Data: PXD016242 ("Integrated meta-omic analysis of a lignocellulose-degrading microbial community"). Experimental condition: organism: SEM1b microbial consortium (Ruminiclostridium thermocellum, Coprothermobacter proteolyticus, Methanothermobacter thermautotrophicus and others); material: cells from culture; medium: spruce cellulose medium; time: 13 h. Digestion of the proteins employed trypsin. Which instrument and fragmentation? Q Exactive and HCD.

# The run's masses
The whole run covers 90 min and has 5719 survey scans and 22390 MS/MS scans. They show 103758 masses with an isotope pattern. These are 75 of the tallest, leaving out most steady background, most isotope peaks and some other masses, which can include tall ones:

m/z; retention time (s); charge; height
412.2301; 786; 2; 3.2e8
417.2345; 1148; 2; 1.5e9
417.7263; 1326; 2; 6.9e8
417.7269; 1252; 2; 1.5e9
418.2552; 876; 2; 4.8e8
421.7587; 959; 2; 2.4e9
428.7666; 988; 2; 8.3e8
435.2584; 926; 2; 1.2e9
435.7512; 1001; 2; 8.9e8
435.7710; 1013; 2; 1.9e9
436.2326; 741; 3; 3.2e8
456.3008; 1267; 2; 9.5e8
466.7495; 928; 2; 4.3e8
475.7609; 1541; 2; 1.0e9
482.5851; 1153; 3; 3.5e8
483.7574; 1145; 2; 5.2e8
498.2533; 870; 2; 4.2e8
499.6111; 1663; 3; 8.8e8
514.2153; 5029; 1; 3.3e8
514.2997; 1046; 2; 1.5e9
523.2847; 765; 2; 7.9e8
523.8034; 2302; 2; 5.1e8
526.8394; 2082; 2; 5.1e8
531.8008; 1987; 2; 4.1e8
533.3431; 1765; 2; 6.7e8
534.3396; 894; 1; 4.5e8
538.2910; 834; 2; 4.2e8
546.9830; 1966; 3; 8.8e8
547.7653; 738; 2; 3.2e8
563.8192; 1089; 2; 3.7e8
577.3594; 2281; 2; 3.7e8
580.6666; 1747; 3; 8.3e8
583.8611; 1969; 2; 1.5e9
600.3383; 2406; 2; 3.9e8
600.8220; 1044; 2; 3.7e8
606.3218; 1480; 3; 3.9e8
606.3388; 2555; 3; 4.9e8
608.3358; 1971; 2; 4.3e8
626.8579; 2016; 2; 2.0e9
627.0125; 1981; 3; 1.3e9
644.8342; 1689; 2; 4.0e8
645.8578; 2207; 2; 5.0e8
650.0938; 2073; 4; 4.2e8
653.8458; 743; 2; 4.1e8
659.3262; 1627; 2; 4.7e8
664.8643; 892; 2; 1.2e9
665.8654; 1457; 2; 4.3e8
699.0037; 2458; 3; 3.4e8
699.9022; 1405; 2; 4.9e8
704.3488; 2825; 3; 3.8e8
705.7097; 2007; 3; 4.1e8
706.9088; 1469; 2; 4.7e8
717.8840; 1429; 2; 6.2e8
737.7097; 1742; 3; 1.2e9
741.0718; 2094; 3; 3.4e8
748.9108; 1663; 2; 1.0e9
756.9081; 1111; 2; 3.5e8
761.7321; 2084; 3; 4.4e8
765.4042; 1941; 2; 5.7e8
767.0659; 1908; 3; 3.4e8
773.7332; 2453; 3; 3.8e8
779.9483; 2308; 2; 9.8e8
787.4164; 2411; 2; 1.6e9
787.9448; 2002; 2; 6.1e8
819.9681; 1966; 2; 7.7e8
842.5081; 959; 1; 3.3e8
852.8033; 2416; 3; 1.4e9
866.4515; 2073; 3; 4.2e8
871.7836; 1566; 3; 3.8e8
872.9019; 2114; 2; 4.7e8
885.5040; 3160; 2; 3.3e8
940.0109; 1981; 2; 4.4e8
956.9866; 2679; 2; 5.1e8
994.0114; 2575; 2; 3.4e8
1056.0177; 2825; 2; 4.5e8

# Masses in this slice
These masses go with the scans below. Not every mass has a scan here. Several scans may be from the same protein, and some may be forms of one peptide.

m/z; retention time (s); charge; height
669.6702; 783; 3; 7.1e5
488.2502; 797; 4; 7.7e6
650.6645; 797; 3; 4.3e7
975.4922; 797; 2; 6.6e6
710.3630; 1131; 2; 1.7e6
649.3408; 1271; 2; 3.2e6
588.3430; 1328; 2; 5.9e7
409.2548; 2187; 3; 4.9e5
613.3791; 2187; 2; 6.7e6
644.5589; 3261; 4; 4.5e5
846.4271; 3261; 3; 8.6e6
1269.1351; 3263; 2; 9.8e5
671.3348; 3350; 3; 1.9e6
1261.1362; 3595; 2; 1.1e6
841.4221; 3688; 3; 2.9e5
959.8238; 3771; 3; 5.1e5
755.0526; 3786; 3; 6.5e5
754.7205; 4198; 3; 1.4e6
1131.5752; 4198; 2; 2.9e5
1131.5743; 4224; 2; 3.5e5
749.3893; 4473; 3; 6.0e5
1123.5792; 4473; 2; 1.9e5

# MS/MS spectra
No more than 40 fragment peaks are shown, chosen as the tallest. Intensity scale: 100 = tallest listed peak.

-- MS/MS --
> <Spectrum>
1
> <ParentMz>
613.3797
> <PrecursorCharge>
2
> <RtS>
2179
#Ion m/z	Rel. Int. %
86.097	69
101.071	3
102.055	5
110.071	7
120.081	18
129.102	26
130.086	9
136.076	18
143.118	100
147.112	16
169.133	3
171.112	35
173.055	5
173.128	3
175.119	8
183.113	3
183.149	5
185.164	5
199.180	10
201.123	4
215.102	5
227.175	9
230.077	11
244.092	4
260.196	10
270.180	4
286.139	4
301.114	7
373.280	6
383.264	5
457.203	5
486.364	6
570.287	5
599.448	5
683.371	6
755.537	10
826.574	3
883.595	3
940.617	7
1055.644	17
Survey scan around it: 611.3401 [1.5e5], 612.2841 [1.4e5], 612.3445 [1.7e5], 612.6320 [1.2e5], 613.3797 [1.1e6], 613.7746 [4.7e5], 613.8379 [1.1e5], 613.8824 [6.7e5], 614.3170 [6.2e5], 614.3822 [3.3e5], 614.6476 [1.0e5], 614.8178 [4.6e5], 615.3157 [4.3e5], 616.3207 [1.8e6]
Rank 1: AVDGGAGVLLIIK
Match confidence: 99%
From: phosphoenolpyruvate--glycerone phosphotransferase (dhaK, F4LVR8, Tepidanaerobacter acetatoxydans)
Assigned peaks:
* 147.112 = y1
* 260.196 = y2
* 373.280 = y3
* 486.364 = y4
* 599.448 = y5
* 755.537 = y7
* 826.574 = y8
* 883.595 = y9
* 940.617 = y10
* 1055.644 = y11
* 171.112 = b2
* 286.139 = b3
* 129.102 = y1-18
* 130.086 = y1-17
* 143.118 = a2
* 173.055 = DG internal
* 199.180 = LL-28 internal
* 215.102 = VD internal
* 227.175 = LL internal
* 230.077 = DGG internal
* 270.180 = GVL internal
* 301.114 = DGGA internal
* 383.264 = GVLL internal
* 86.097 = imm L/I

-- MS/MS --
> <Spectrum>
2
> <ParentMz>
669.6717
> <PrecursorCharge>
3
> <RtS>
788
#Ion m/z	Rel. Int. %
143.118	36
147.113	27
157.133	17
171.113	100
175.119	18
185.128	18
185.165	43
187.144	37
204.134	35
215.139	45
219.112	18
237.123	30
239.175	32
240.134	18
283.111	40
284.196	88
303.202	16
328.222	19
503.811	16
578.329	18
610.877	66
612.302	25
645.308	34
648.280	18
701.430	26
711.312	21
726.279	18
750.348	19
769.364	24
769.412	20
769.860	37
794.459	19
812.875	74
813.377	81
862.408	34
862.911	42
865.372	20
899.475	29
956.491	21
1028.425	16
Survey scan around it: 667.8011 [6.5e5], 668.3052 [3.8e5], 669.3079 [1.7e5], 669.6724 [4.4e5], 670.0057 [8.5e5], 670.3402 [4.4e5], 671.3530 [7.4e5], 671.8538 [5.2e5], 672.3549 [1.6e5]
Rank 1: VALVSGGGSGHEPSH[Carbamidomethyl]AGFVGK
Match confidence: 20%
Other possibilities: VALVSGGGSGH[Carbamidomethyl]EPSHAGFVGK (15%)
From: phosphoenolpyruvate--glycerone phosphotransferase (dhaK, F4LVR8, Tepidanaerobacter acetatoxydans), if the peptide is right
Assigned peaks (top candidate):
* 147.113 = y1
* 204.134 = y2
* 303.202 = y3
* 578.329 = y6
* 956.491 = y9
* 769.364 = y16(2+)
* 812.875 = y17(2+)
* 862.408 = y18(2+)
* 171.113 = b2
* 284.196 = b3
* 143.118 = a2
* 769.860 = y16(2+) M+1
* 813.377 = y17(2+) M+1
* 862.911 = y18(2+) M+1

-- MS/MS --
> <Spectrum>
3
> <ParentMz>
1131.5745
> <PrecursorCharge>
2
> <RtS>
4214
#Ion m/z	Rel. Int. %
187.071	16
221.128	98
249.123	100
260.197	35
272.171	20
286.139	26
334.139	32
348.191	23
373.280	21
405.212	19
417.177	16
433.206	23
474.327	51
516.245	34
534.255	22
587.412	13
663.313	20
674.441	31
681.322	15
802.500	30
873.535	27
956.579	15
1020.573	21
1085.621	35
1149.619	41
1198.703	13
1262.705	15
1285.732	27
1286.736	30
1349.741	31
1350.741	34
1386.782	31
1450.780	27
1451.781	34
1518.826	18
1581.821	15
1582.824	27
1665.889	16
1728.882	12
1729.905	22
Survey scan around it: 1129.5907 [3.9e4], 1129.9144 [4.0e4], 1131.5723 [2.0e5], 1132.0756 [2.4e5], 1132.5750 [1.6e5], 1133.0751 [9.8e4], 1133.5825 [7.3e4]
Rank 1: TFVGEFMTSIEM[Oxidation]AGASITLLK
Match confidence: 99%
From: phosphoenolpyruvate--glycerone phosphotransferase (dhaK, F4LVR8, Tepidanaerobacter acetatoxydans)
Assigned peaks:
* 260.197 = y2
* 373.280 = y3
* 474.327 = y4
* 587.412 = y5
* 674.441 = y6
* 802.500 = y8
* 873.535 = y9
* 1020.573 = y10
* 1149.619 = y11
* 1262.705 = y12
* 1349.741 = y13
* 1450.780 = y14
* 1581.821 = y15
* 1728.882 = y16
* 249.123 = b2
* 348.191 = b3
* 405.212 = b4
* 534.255 = b5
* 681.322 = b6
* 956.579 = y10-64
* 1085.621 = y11-64
* 1198.703 = y12-64
* 1285.732 = y13-64
* 1386.782 = y14-64
* 516.245 = b5-18
* 663.313 = b6-18
* 221.128 = a2
* 187.071 = GE internal
* 286.139 = VGE internal
* 334.139 = GEF internal
* 433.206 = FVGE internal
* 1286.736 = y13-64 M+1
* 1350.741 = y13 M+1
* 1451.781 = y14 M+1
* 1582.824 = y15 M+1

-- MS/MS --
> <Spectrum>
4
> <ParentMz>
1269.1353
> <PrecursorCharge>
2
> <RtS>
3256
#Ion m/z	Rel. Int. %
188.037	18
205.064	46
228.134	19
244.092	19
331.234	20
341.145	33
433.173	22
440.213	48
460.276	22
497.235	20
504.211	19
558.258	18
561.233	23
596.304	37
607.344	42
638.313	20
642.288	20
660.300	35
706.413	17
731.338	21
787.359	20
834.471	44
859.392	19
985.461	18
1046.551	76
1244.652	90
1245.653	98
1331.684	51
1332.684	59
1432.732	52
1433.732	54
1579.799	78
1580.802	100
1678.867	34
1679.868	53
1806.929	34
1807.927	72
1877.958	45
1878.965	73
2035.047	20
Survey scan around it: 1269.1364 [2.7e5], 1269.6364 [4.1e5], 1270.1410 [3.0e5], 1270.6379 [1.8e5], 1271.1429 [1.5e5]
Rank 1: GM[Oxidation]LDAGVAGAVFTSPTPDQVFEAIK
Match confidence: 99%
From: phosphoenolpyruvate--glycerone phosphotransferase (dhaK, F4LVR8, Tepidanaerobacter acetatoxydans)
Assigned peaks:
* 331.234 = y3
* 460.276 = y4
* 607.344 = y5
* 706.413 = y6
* 834.471 = y7
* 1046.551 = y9
* 1244.652 = y11
* 1331.684 = y12
* 1432.732 = y13
* 1579.799 = y14
* 1678.867 = y15
* 1806.929 = y17
* 1877.958 = y18
* 205.064 = b2
* 433.173 = b4
* 504.211 = b5
* 561.233 = b6
* 660.300 = b7
* 731.338 = b8
* 859.392 = b10
* 440.213 = b5-64
* 497.235 = b6-64
* 596.304 = b7-64
* 642.288 = b7-18
* 228.134 = QV internal
* 244.092 = DQ internal
* 341.145 = PDQ internal
* 638.313 = PTPDQV internal
* 1245.653 = y11 M+1
* 1332.684 = y12 M+1
* 1433.732 = y13 M+1
* 1580.802 = y14 M+1
* 1679.868 = y15 M+1
* 1807.927 = y17 M+1
* 1878.965 = y18 M+1

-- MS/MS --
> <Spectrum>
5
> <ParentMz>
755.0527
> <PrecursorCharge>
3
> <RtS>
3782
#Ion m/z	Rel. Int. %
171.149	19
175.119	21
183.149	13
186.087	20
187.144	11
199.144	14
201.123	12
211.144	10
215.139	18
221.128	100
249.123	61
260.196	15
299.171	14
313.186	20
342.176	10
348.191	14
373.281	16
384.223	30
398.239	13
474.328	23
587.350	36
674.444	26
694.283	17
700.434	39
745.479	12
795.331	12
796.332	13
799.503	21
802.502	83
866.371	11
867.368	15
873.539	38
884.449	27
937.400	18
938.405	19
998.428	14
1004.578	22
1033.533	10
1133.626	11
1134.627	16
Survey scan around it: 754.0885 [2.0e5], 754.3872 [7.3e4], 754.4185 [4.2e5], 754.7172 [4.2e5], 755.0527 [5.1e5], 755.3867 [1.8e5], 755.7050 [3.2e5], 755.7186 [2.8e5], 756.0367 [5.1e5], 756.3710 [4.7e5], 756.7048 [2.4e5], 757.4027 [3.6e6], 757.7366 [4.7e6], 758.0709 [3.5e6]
Rank 1: TFVGEFM[Oxidation]TSIEMAGASITLLK picked at isotope +1
Match confidence: 99%
From: phosphoenolpyruvate--glycerone phosphotransferase (dhaK, F4LVR8, Tepidanaerobacter acetatoxydans)
Assigned peaks:
* 260.196 = y2
* 373.281 = y3
* 187.144 = y3(2+)
* 474.328 = y4
* 674.444 = y6
* 745.479 = y7
* 802.502 = y8
* 873.539 = y9
* 1004.578 = y10
* 1133.626 = y11
* 249.123 = b2
* 348.191 = b3
* 998.428 = b9-18
* 221.128 = a2
* 201.123 = SI internal
* 215.139 = IT internal
* 1134.627 = y11 M+1

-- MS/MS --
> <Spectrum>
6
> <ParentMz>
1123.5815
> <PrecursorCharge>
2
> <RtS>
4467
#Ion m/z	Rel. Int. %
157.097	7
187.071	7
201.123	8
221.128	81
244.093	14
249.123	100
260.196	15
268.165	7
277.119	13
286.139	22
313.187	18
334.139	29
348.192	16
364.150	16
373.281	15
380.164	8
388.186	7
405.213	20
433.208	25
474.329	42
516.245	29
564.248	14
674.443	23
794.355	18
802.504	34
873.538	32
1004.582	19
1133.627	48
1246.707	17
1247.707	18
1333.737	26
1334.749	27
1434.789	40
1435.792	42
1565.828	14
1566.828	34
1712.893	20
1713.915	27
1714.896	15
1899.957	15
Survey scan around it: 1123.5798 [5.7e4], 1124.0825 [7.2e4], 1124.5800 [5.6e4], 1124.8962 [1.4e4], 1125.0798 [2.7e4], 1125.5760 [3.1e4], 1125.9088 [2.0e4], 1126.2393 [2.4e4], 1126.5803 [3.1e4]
Compared with scan 3, the neutral mass is about 15.99 Da lighter. Shared peaks include that scan's b3, b4, y2, y3, y4, y6, y8 and y9. Shifted by that mass: that scan's y10 to 1004.582, y11 to 1133.627, y12 to 1246.707, y13 to 1333.737, y14 to 1434.789.
Rank 1: TFVGEFMTSIEMAGASITLLK
Match confidence: 99%
From: phosphoenolpyruvate--glycerone phosphotransferase (dhaK, F4LVR8, Tepidanaerobacter acetatoxydans)
Assigned peaks:
* 260.196 = y2
* 373.281 = y3
* 474.329 = y4
* 674.443 = y6
* 802.504 = y8
* 873.538 = y9
* 1004.582 = y10
* 1133.627 = y11
* 1246.707 = y12
* 1333.737 = y13
* 1434.789 = y14
* 1565.828 = y15
* 1712.893 = y16
* 249.123 = b2
* 348.192 = b3
* 405.213 = b4
* 516.245 = b5-18
* 794.355 = b7-18
* 221.128 = a2
* 157.097 = VG internal
* 187.071 = GE internal
* 201.123 = SI internal
* 277.119 = EF internal
* 286.139 = VGE internal
* 334.139 = GEF internal
* 380.164 = FMT internal
* 433.208 = FVGE internal
* 1247.707 = y12 M+1
* 1334.749 = y13 M+1
* 1435.792 = y14 M+1

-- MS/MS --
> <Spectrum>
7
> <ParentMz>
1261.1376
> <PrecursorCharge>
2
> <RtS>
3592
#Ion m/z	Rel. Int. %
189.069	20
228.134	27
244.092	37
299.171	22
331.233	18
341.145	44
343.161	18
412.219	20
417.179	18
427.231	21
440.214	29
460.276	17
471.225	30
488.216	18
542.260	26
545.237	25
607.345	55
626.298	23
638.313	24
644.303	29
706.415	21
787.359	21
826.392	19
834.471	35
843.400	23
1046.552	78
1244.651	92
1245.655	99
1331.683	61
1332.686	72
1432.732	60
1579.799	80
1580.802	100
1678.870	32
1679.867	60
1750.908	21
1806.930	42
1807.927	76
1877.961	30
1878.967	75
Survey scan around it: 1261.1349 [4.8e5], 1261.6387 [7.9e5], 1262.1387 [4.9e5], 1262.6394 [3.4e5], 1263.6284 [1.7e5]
Compared with scan 4, the neutral mass is about 16.00 Da lighter. Shared peaks include that scan's y9, y11, y12, y13, y14, y15, y17 and y18. Moved by the same mass: scan 4's b2 to 189.069, b4 to 417.179, b5 to 488.216, b6 to 545.237, b7 to 644.303.
Rank 1: GMLDAGVAGAVFTSPTPDQVFEAIK
Match confidence: 99%
From: phosphoenolpyruvate--glycerone phosphotransferase (dhaK, F4LVR8, Tepidanaerobacter acetatoxydans)
Assigned peaks:
* 331.233 = y3
* 460.276 = y4
* 607.345 = y5
* 706.415 = y6
* 834.471 = y7
* 1046.552 = y9
* 1244.651 = y11
* 1331.683 = y12
* 1432.732 = y13
* 1579.799 = y14
* 1678.870 = y15
* 1806.930 = y17
* 1877.961 = y18
* 189.069 = b2
* 417.179 = b4
* 488.216 = b5
* 545.237 = b6
* 644.303 = b7
* 843.400 = b10
* 626.298 = b7-18
* 228.134 = QV internal
* 244.092 = DQ internal
* 299.171 = AGVA internal
* 341.145 = PDQ internal
* 343.161 = DQV internal
* 440.214 = PDQV internal
* 638.313 = PTPDQV internal
* 1245.655 = y11 M+1
* 1332.686 = y12 M+1
* 1580.802 = y14 M+1
* 1679.867 = y15 M+1
* 1807.927 = y17 M+1

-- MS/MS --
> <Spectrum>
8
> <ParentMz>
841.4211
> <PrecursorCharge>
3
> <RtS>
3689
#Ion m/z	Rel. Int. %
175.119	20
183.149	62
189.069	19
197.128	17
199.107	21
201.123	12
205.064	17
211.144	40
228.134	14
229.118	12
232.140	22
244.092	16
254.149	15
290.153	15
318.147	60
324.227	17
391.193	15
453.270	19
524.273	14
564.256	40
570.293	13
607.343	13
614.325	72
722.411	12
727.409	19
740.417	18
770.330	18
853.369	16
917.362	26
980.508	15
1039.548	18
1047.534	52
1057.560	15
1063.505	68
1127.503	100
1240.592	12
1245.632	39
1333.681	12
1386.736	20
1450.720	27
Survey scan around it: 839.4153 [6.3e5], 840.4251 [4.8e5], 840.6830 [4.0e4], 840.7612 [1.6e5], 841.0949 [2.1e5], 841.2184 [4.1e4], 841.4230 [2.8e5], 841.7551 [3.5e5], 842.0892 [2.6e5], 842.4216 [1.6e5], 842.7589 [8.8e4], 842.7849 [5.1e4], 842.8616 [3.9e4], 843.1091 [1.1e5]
Compared with scan 7, this peptide measures about 0.98 Da heavier. Recurring here: scan 7's b2 and y5. Shifted by that mass: that scan's y9 to 1047.534, y11 to 1245.632.
Rank 1: GMLDAGVAGAVFTSPTPDQ[Deamidated]VFEAIK
Match confidence: 55%
From: phosphoenolpyruvate--glycerone phosphotransferase (dhaK, F4LVR8, Tepidanaerobacter acetatoxydans), if the peptide is right
Assigned peaks:
* 607.343 = y5
* 1047.534 = y9
* 524.273 = y9(2+)
* 1245.632 = y11
* 189.069 = b2
* 980.508 = y19-18(2+)
* 228.134 = AGV internal
* 244.092 = DAG internal

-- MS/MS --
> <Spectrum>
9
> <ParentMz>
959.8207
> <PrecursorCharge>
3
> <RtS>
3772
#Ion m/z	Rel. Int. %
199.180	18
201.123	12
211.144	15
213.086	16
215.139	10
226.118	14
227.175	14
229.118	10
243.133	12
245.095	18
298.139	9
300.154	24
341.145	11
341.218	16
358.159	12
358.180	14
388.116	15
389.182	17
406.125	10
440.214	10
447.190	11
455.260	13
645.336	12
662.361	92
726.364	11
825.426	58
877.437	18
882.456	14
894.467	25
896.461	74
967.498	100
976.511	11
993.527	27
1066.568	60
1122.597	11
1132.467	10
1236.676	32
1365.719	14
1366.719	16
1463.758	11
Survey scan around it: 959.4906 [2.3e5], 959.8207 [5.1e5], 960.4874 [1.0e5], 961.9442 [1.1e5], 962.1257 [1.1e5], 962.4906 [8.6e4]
Rank 1: IINNPENVVQEMLEGMVAAYPQYVR
Match confidence: 90%
From: phosphoenolpyruvate--glycerone phosphotransferase (dhaK, F4LVR8, Tepidanaerobacter acetatoxydans)
Assigned peaks:
* 662.361 = y5
* 825.426 = y6
* 896.461 = y7
* 967.498 = y8
* 1066.568 = y9
* 227.175 = b2
* 341.218 = b3
* 455.260 = b4
* 894.467 = b8
* 993.527 = b9
* 645.336 = y5-17
* 877.437 = b8-17
* 976.511 = b9-17
* 199.180 = a2
* 215.139 = LE-28 internal
* 226.118 = PQ internal
* 243.133 = LE internal
* 300.154 = LEG internal
* 341.145 = NPE internal
* 389.182 = YPQ internal
* 440.214 = PENV internal

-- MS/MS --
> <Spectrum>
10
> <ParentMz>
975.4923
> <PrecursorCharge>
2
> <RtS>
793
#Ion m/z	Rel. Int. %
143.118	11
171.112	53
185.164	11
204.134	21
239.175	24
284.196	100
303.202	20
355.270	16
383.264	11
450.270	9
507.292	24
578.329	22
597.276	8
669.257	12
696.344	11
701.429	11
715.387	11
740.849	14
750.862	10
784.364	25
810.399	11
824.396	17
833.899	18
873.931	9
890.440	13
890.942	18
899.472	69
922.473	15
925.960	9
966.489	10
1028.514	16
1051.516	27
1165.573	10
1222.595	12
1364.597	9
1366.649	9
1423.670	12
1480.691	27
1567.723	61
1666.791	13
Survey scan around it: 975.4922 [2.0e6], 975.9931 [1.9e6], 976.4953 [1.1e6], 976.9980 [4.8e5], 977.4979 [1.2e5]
Rank 1: VALVSGGGSGHEPSHAGFVGK
Match confidence: 99%
From: phosphoenolpyruvate--glycerone phosphotransferase (dhaK, F4LVR8, Tepidanaerobacter acetatoxydans)
Assigned peaks:
* 204.134 = y2
* 303.202 = y3
* 450.270 = y4
* 507.292 = y5
* 578.329 = y6
* 715.387 = y7
* 899.472 = y9
* 1028.514 = y10
* 1165.573 = y11
* 1222.595 = y12
* 1366.649 = y14
* 1423.670 = y15
* 1480.691 = y16
* 740.849 = y16(2+)
* 1567.723 = y17
* 784.364 = y17(2+)
* 1666.791 = y18
* 833.899 = y18(2+)
* 890.440 = y19(2+)
* 925.960 = y20(2+)
* 171.112 = b2
* 284.196 = b3
* 383.264 = b4
* 922.473 = b11
* 1051.516 = b12
* 750.862 = b17(2+)
* 824.396 = b18(2+)
* 873.931 = b19(2+)
* 143.118 = a2
* 355.270 = a4
* 966.489 = p-18(2+)
* 597.276 = PSHAGF internal
* 890.942 = y19(2+) M+1

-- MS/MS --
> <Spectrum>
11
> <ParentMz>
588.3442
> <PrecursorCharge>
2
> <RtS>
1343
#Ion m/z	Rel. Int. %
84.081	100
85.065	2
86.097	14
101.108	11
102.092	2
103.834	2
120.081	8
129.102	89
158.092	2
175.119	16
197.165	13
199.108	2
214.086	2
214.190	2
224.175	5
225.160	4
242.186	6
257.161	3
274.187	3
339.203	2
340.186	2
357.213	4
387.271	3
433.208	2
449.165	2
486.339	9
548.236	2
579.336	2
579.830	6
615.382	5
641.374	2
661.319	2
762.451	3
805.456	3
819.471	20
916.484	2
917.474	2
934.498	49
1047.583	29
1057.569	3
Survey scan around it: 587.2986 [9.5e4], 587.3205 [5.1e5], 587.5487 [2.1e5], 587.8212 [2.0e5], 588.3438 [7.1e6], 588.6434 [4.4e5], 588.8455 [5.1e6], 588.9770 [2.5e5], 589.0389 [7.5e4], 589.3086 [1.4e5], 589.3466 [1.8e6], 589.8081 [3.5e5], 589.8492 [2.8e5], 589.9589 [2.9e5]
Rank 1: not identified

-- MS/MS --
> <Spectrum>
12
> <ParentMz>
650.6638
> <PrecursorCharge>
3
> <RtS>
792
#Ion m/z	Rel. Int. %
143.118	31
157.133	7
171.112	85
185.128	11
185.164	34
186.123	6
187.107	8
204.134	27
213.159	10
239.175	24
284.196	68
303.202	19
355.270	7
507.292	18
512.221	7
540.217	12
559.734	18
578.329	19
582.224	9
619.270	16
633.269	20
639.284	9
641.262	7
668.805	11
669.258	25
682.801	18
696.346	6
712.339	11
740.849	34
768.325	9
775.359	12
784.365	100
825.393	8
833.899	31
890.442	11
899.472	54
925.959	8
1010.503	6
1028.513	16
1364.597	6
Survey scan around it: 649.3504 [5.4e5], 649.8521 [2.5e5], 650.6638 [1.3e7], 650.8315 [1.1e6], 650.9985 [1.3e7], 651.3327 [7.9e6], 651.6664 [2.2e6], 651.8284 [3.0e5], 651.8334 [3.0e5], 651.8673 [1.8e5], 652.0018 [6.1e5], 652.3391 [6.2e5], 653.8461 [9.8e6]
The same neutral mass as scan 10, in a different charge state and at about the same time. Shared peaks include that scan's y6, y9, y10, y16(2+), y17(2+), y18(2+), y19(2+) and y20(2+).
Rank 1: VALVSGGGSGHEPSHAGFVGK
Match confidence: 99%
From: phosphoenolpyruvate--glycerone phosphotransferase (dhaK, F4LVR8, Tepidanaerobacter acetatoxydans)
Assigned peaks:
* 204.134 = y2
* 303.202 = y3
* 507.292 = y5
* 578.329 = y6
* 899.472 = y9
* 1028.513 = y10
* 712.339 = y15(2+)
* 740.849 = y16(2+)
* 784.365 = y17(2+)
* 833.899 = y18(2+)
* 890.442 = y19(2+)
* 925.959 = y20(2+)
* 171.112 = b2
* 284.196 = b3
* 186.123 = y2-18
* 187.107 = y2-17
* 1010.503 = y10-18
* 775.359 = y17-18(2+)
* 825.393 = y18-17(2+)
* 143.118 = a2
* 157.133 = AL-28 internal
* 185.128 = AL internal
* 185.164 = LV-28 internal
* 213.159 = LV internal

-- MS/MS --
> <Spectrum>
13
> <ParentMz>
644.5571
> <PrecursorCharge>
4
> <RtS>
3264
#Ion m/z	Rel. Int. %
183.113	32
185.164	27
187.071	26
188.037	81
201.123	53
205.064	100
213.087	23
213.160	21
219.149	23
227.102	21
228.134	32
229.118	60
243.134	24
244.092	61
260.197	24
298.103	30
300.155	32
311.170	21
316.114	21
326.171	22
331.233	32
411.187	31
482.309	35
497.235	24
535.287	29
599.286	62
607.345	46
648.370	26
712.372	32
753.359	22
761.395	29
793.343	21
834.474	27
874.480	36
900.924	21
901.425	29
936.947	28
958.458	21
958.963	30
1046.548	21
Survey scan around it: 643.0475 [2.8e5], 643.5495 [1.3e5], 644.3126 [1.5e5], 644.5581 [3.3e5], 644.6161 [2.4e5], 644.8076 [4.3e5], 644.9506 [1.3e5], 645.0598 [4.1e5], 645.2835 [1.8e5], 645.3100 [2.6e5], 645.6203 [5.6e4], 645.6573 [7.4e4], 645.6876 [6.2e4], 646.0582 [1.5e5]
Rank 1: GM[Oxidation]LDAGVAGAVFTSPTPDQVFEAIK + a calcium ion in place of two protons (+37.947 Da) (site open)
Match confidence: 40%
From: phosphoenolpyruvate--glycerone phosphotransferase (dhaK, F4LVR8, Tepidanaerobacter acetatoxydans), if the peptide is right
Assigned peaks:
* 260.197 = y2
* 331.233 = y3
* 607.345 = y5
* 834.474 = y7
* 205.064 = b2
* 958.458 = b11
* 497.235 = b6-64

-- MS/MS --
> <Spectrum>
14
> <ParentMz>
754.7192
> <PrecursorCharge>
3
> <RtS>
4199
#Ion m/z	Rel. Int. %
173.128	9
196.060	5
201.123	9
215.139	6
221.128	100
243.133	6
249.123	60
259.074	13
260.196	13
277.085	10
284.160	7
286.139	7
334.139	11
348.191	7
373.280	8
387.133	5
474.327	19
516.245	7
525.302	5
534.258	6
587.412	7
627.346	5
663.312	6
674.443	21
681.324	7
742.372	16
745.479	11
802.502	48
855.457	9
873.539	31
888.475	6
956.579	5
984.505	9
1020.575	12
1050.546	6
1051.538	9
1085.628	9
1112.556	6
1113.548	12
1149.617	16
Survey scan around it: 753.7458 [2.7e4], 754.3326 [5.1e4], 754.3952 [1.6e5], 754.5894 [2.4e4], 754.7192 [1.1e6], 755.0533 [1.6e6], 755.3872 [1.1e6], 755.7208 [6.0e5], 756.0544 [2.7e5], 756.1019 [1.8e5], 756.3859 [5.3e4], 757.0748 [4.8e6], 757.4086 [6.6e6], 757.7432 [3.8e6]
The same neutral mass as scan 3, at another charge and at about the same time. Recurring here: scan 3's y3, y4, y5, y6, y8, y9, y10 and y11.
Rank 1: TFVGEFMTSIEM[Oxidation]AGASITLLK
Match confidence: 99%
From: phosphoenolpyruvate--glycerone phosphotransferase (dhaK, F4LVR8, Tepidanaerobacter acetatoxydans)
Assigned peaks:
* 260.196 = y2
* 373.280 = y3
* 474.327 = y4
* 587.412 = y5
* 674.443 = y6
* 745.479 = y7
* 802.502 = y8
* 873.539 = y9
* 1020.575 = y10
* 1149.617 = y11
* 249.123 = b2
* 348.191 = b3
* 534.258 = b5
* 681.324 = b6
* 956.579 = y10-64
* 516.245 = b5-18
* 663.312 = b6-18
* 221.128 = a2
* 173.128 = SI-28 internal
* 201.123 = SI internal
* 215.139 = IT internal
* 243.133 = IE internal
* 259.074 = EM[Oxidation]-18 internal
* 277.085 = EM[Oxidation] internal
* 286.139 = VGE internal
* 334.139 = GEF internal

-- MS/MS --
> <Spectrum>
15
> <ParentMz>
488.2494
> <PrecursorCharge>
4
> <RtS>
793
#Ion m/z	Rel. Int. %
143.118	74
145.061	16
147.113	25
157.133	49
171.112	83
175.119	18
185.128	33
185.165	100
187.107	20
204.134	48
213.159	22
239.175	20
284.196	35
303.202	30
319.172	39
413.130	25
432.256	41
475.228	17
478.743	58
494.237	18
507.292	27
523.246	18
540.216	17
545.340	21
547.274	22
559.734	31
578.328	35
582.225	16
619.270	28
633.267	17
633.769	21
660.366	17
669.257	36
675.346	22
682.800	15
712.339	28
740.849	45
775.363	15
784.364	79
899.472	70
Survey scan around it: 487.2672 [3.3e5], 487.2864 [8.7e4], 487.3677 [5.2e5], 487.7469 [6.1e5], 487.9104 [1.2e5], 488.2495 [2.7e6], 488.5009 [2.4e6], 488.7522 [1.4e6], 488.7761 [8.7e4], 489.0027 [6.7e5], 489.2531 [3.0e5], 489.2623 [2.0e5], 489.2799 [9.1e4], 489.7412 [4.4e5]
Same neutral mass as scan 12, in a different charge state and at about the same time. The peaks in common include that scan's y2, y3, y5, y6, y9, y15(2+), y16(2+) and y17(2+).
Rank 1: VALVSGGGSGHEPSHAGFVGK
Match confidence: 99%
From: phosphoenolpyruvate--glycerone phosphotransferase (dhaK, F4LVR8, Tepidanaerobacter acetatoxydans)
Assigned peaks:
* 147.113 = y1
* 204.134 = y2
* 303.202 = y3
* 507.292 = y5
* 578.328 = y6
* 899.472 = y9
* 712.339 = y15(2+)
* 475.228 = y15(3+)
* 740.849 = y16(2+)
* 494.237 = y16(3+)
* 784.364 = y17(2+)
* 523.246 = y17(3+)
* 171.112 = b2
* 284.196 = b3
* 187.107 = y2-17
* 775.363 = y17-18(2+)
* 143.118 = a2
* 145.061 = SG internal
* 157.133 = AL-28 internal
* 185.128 = AL internal
* 185.165 = LV-28 internal
* 213.159 = LV internal

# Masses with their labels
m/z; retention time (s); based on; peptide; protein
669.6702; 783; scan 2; VALVSGGGSGHEPSH[Carbamidomethyl]AGFVGK (only a guess); dhaK, if the peptide is right
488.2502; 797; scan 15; VALVSGGGSGHEPSHAGFVGK; dhaK
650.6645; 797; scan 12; VALVSGGGSGHEPSHAGFVGK; dhaK
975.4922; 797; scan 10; VALVSGGGSGHEPSHAGFVGK; dhaK
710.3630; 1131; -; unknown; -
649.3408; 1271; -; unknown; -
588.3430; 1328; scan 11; unknown; -
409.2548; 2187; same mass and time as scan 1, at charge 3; AVDGGAGVLLIIK; dhaK
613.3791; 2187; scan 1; AVDGGAGVLLIIK; dhaK
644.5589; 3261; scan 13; GM[Oxidation]LDAGVAGAVFTSPTPDQVFEAIK with a calcium ion in place of two protons (+37.947 Da) (unlocalised) (only a guess); dhaK, if the peptide is right
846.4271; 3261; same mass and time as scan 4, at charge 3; GM[Oxidation]LDAGVAGAVFTSPTPDQVFEAIK; dhaK
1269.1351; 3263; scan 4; GM[Oxidation]LDAGVAGAVFTSPTPDQVFEAIK; dhaK
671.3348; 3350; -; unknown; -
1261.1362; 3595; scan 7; GMLDAGVAGAVFTSPTPDQVFEAIK; dhaK
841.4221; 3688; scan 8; GMLDAGVAGAVFTSPTPDQ[Deamidated]VFEAIK (uncertain); dhaK, if the peptide is right
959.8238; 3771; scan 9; IINNPENVVQEMLEGMVAAYPQYVR; dhaK
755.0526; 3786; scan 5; TFVGEFM[Oxidation]TSIEMAGASITLLK picked at isotope +1; dhaK
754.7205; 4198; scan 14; TFVGEFMTSIEM[Oxidation]AGASITLLK; dhaK
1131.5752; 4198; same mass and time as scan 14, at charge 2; TFVGEFMTSIEM[Oxidation]AGASITLLK; dhaK
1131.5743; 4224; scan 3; TFVGEFMTSIEM[Oxidation]AGASITLLK; dhaK
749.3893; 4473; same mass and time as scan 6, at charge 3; TFVGEFMTSIEMAGASITLLK; dhaK
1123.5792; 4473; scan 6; TFVGEFMTSIEMAGASITLLK; dhaK

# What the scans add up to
- Scans 1, 3, 4, 5, 6, 7, 9, 10, 12, 14 and 15: 5 peptides of phosphoenolpyruvate--glycerone phosphotransferase (dhaK, F4LVR8, Tepidanaerobacter acetatoxydans). These scans cover residues 4-28, 47-105 and 291-311 of its 332 residues. Scans 2, 8 and 13 may belong here too.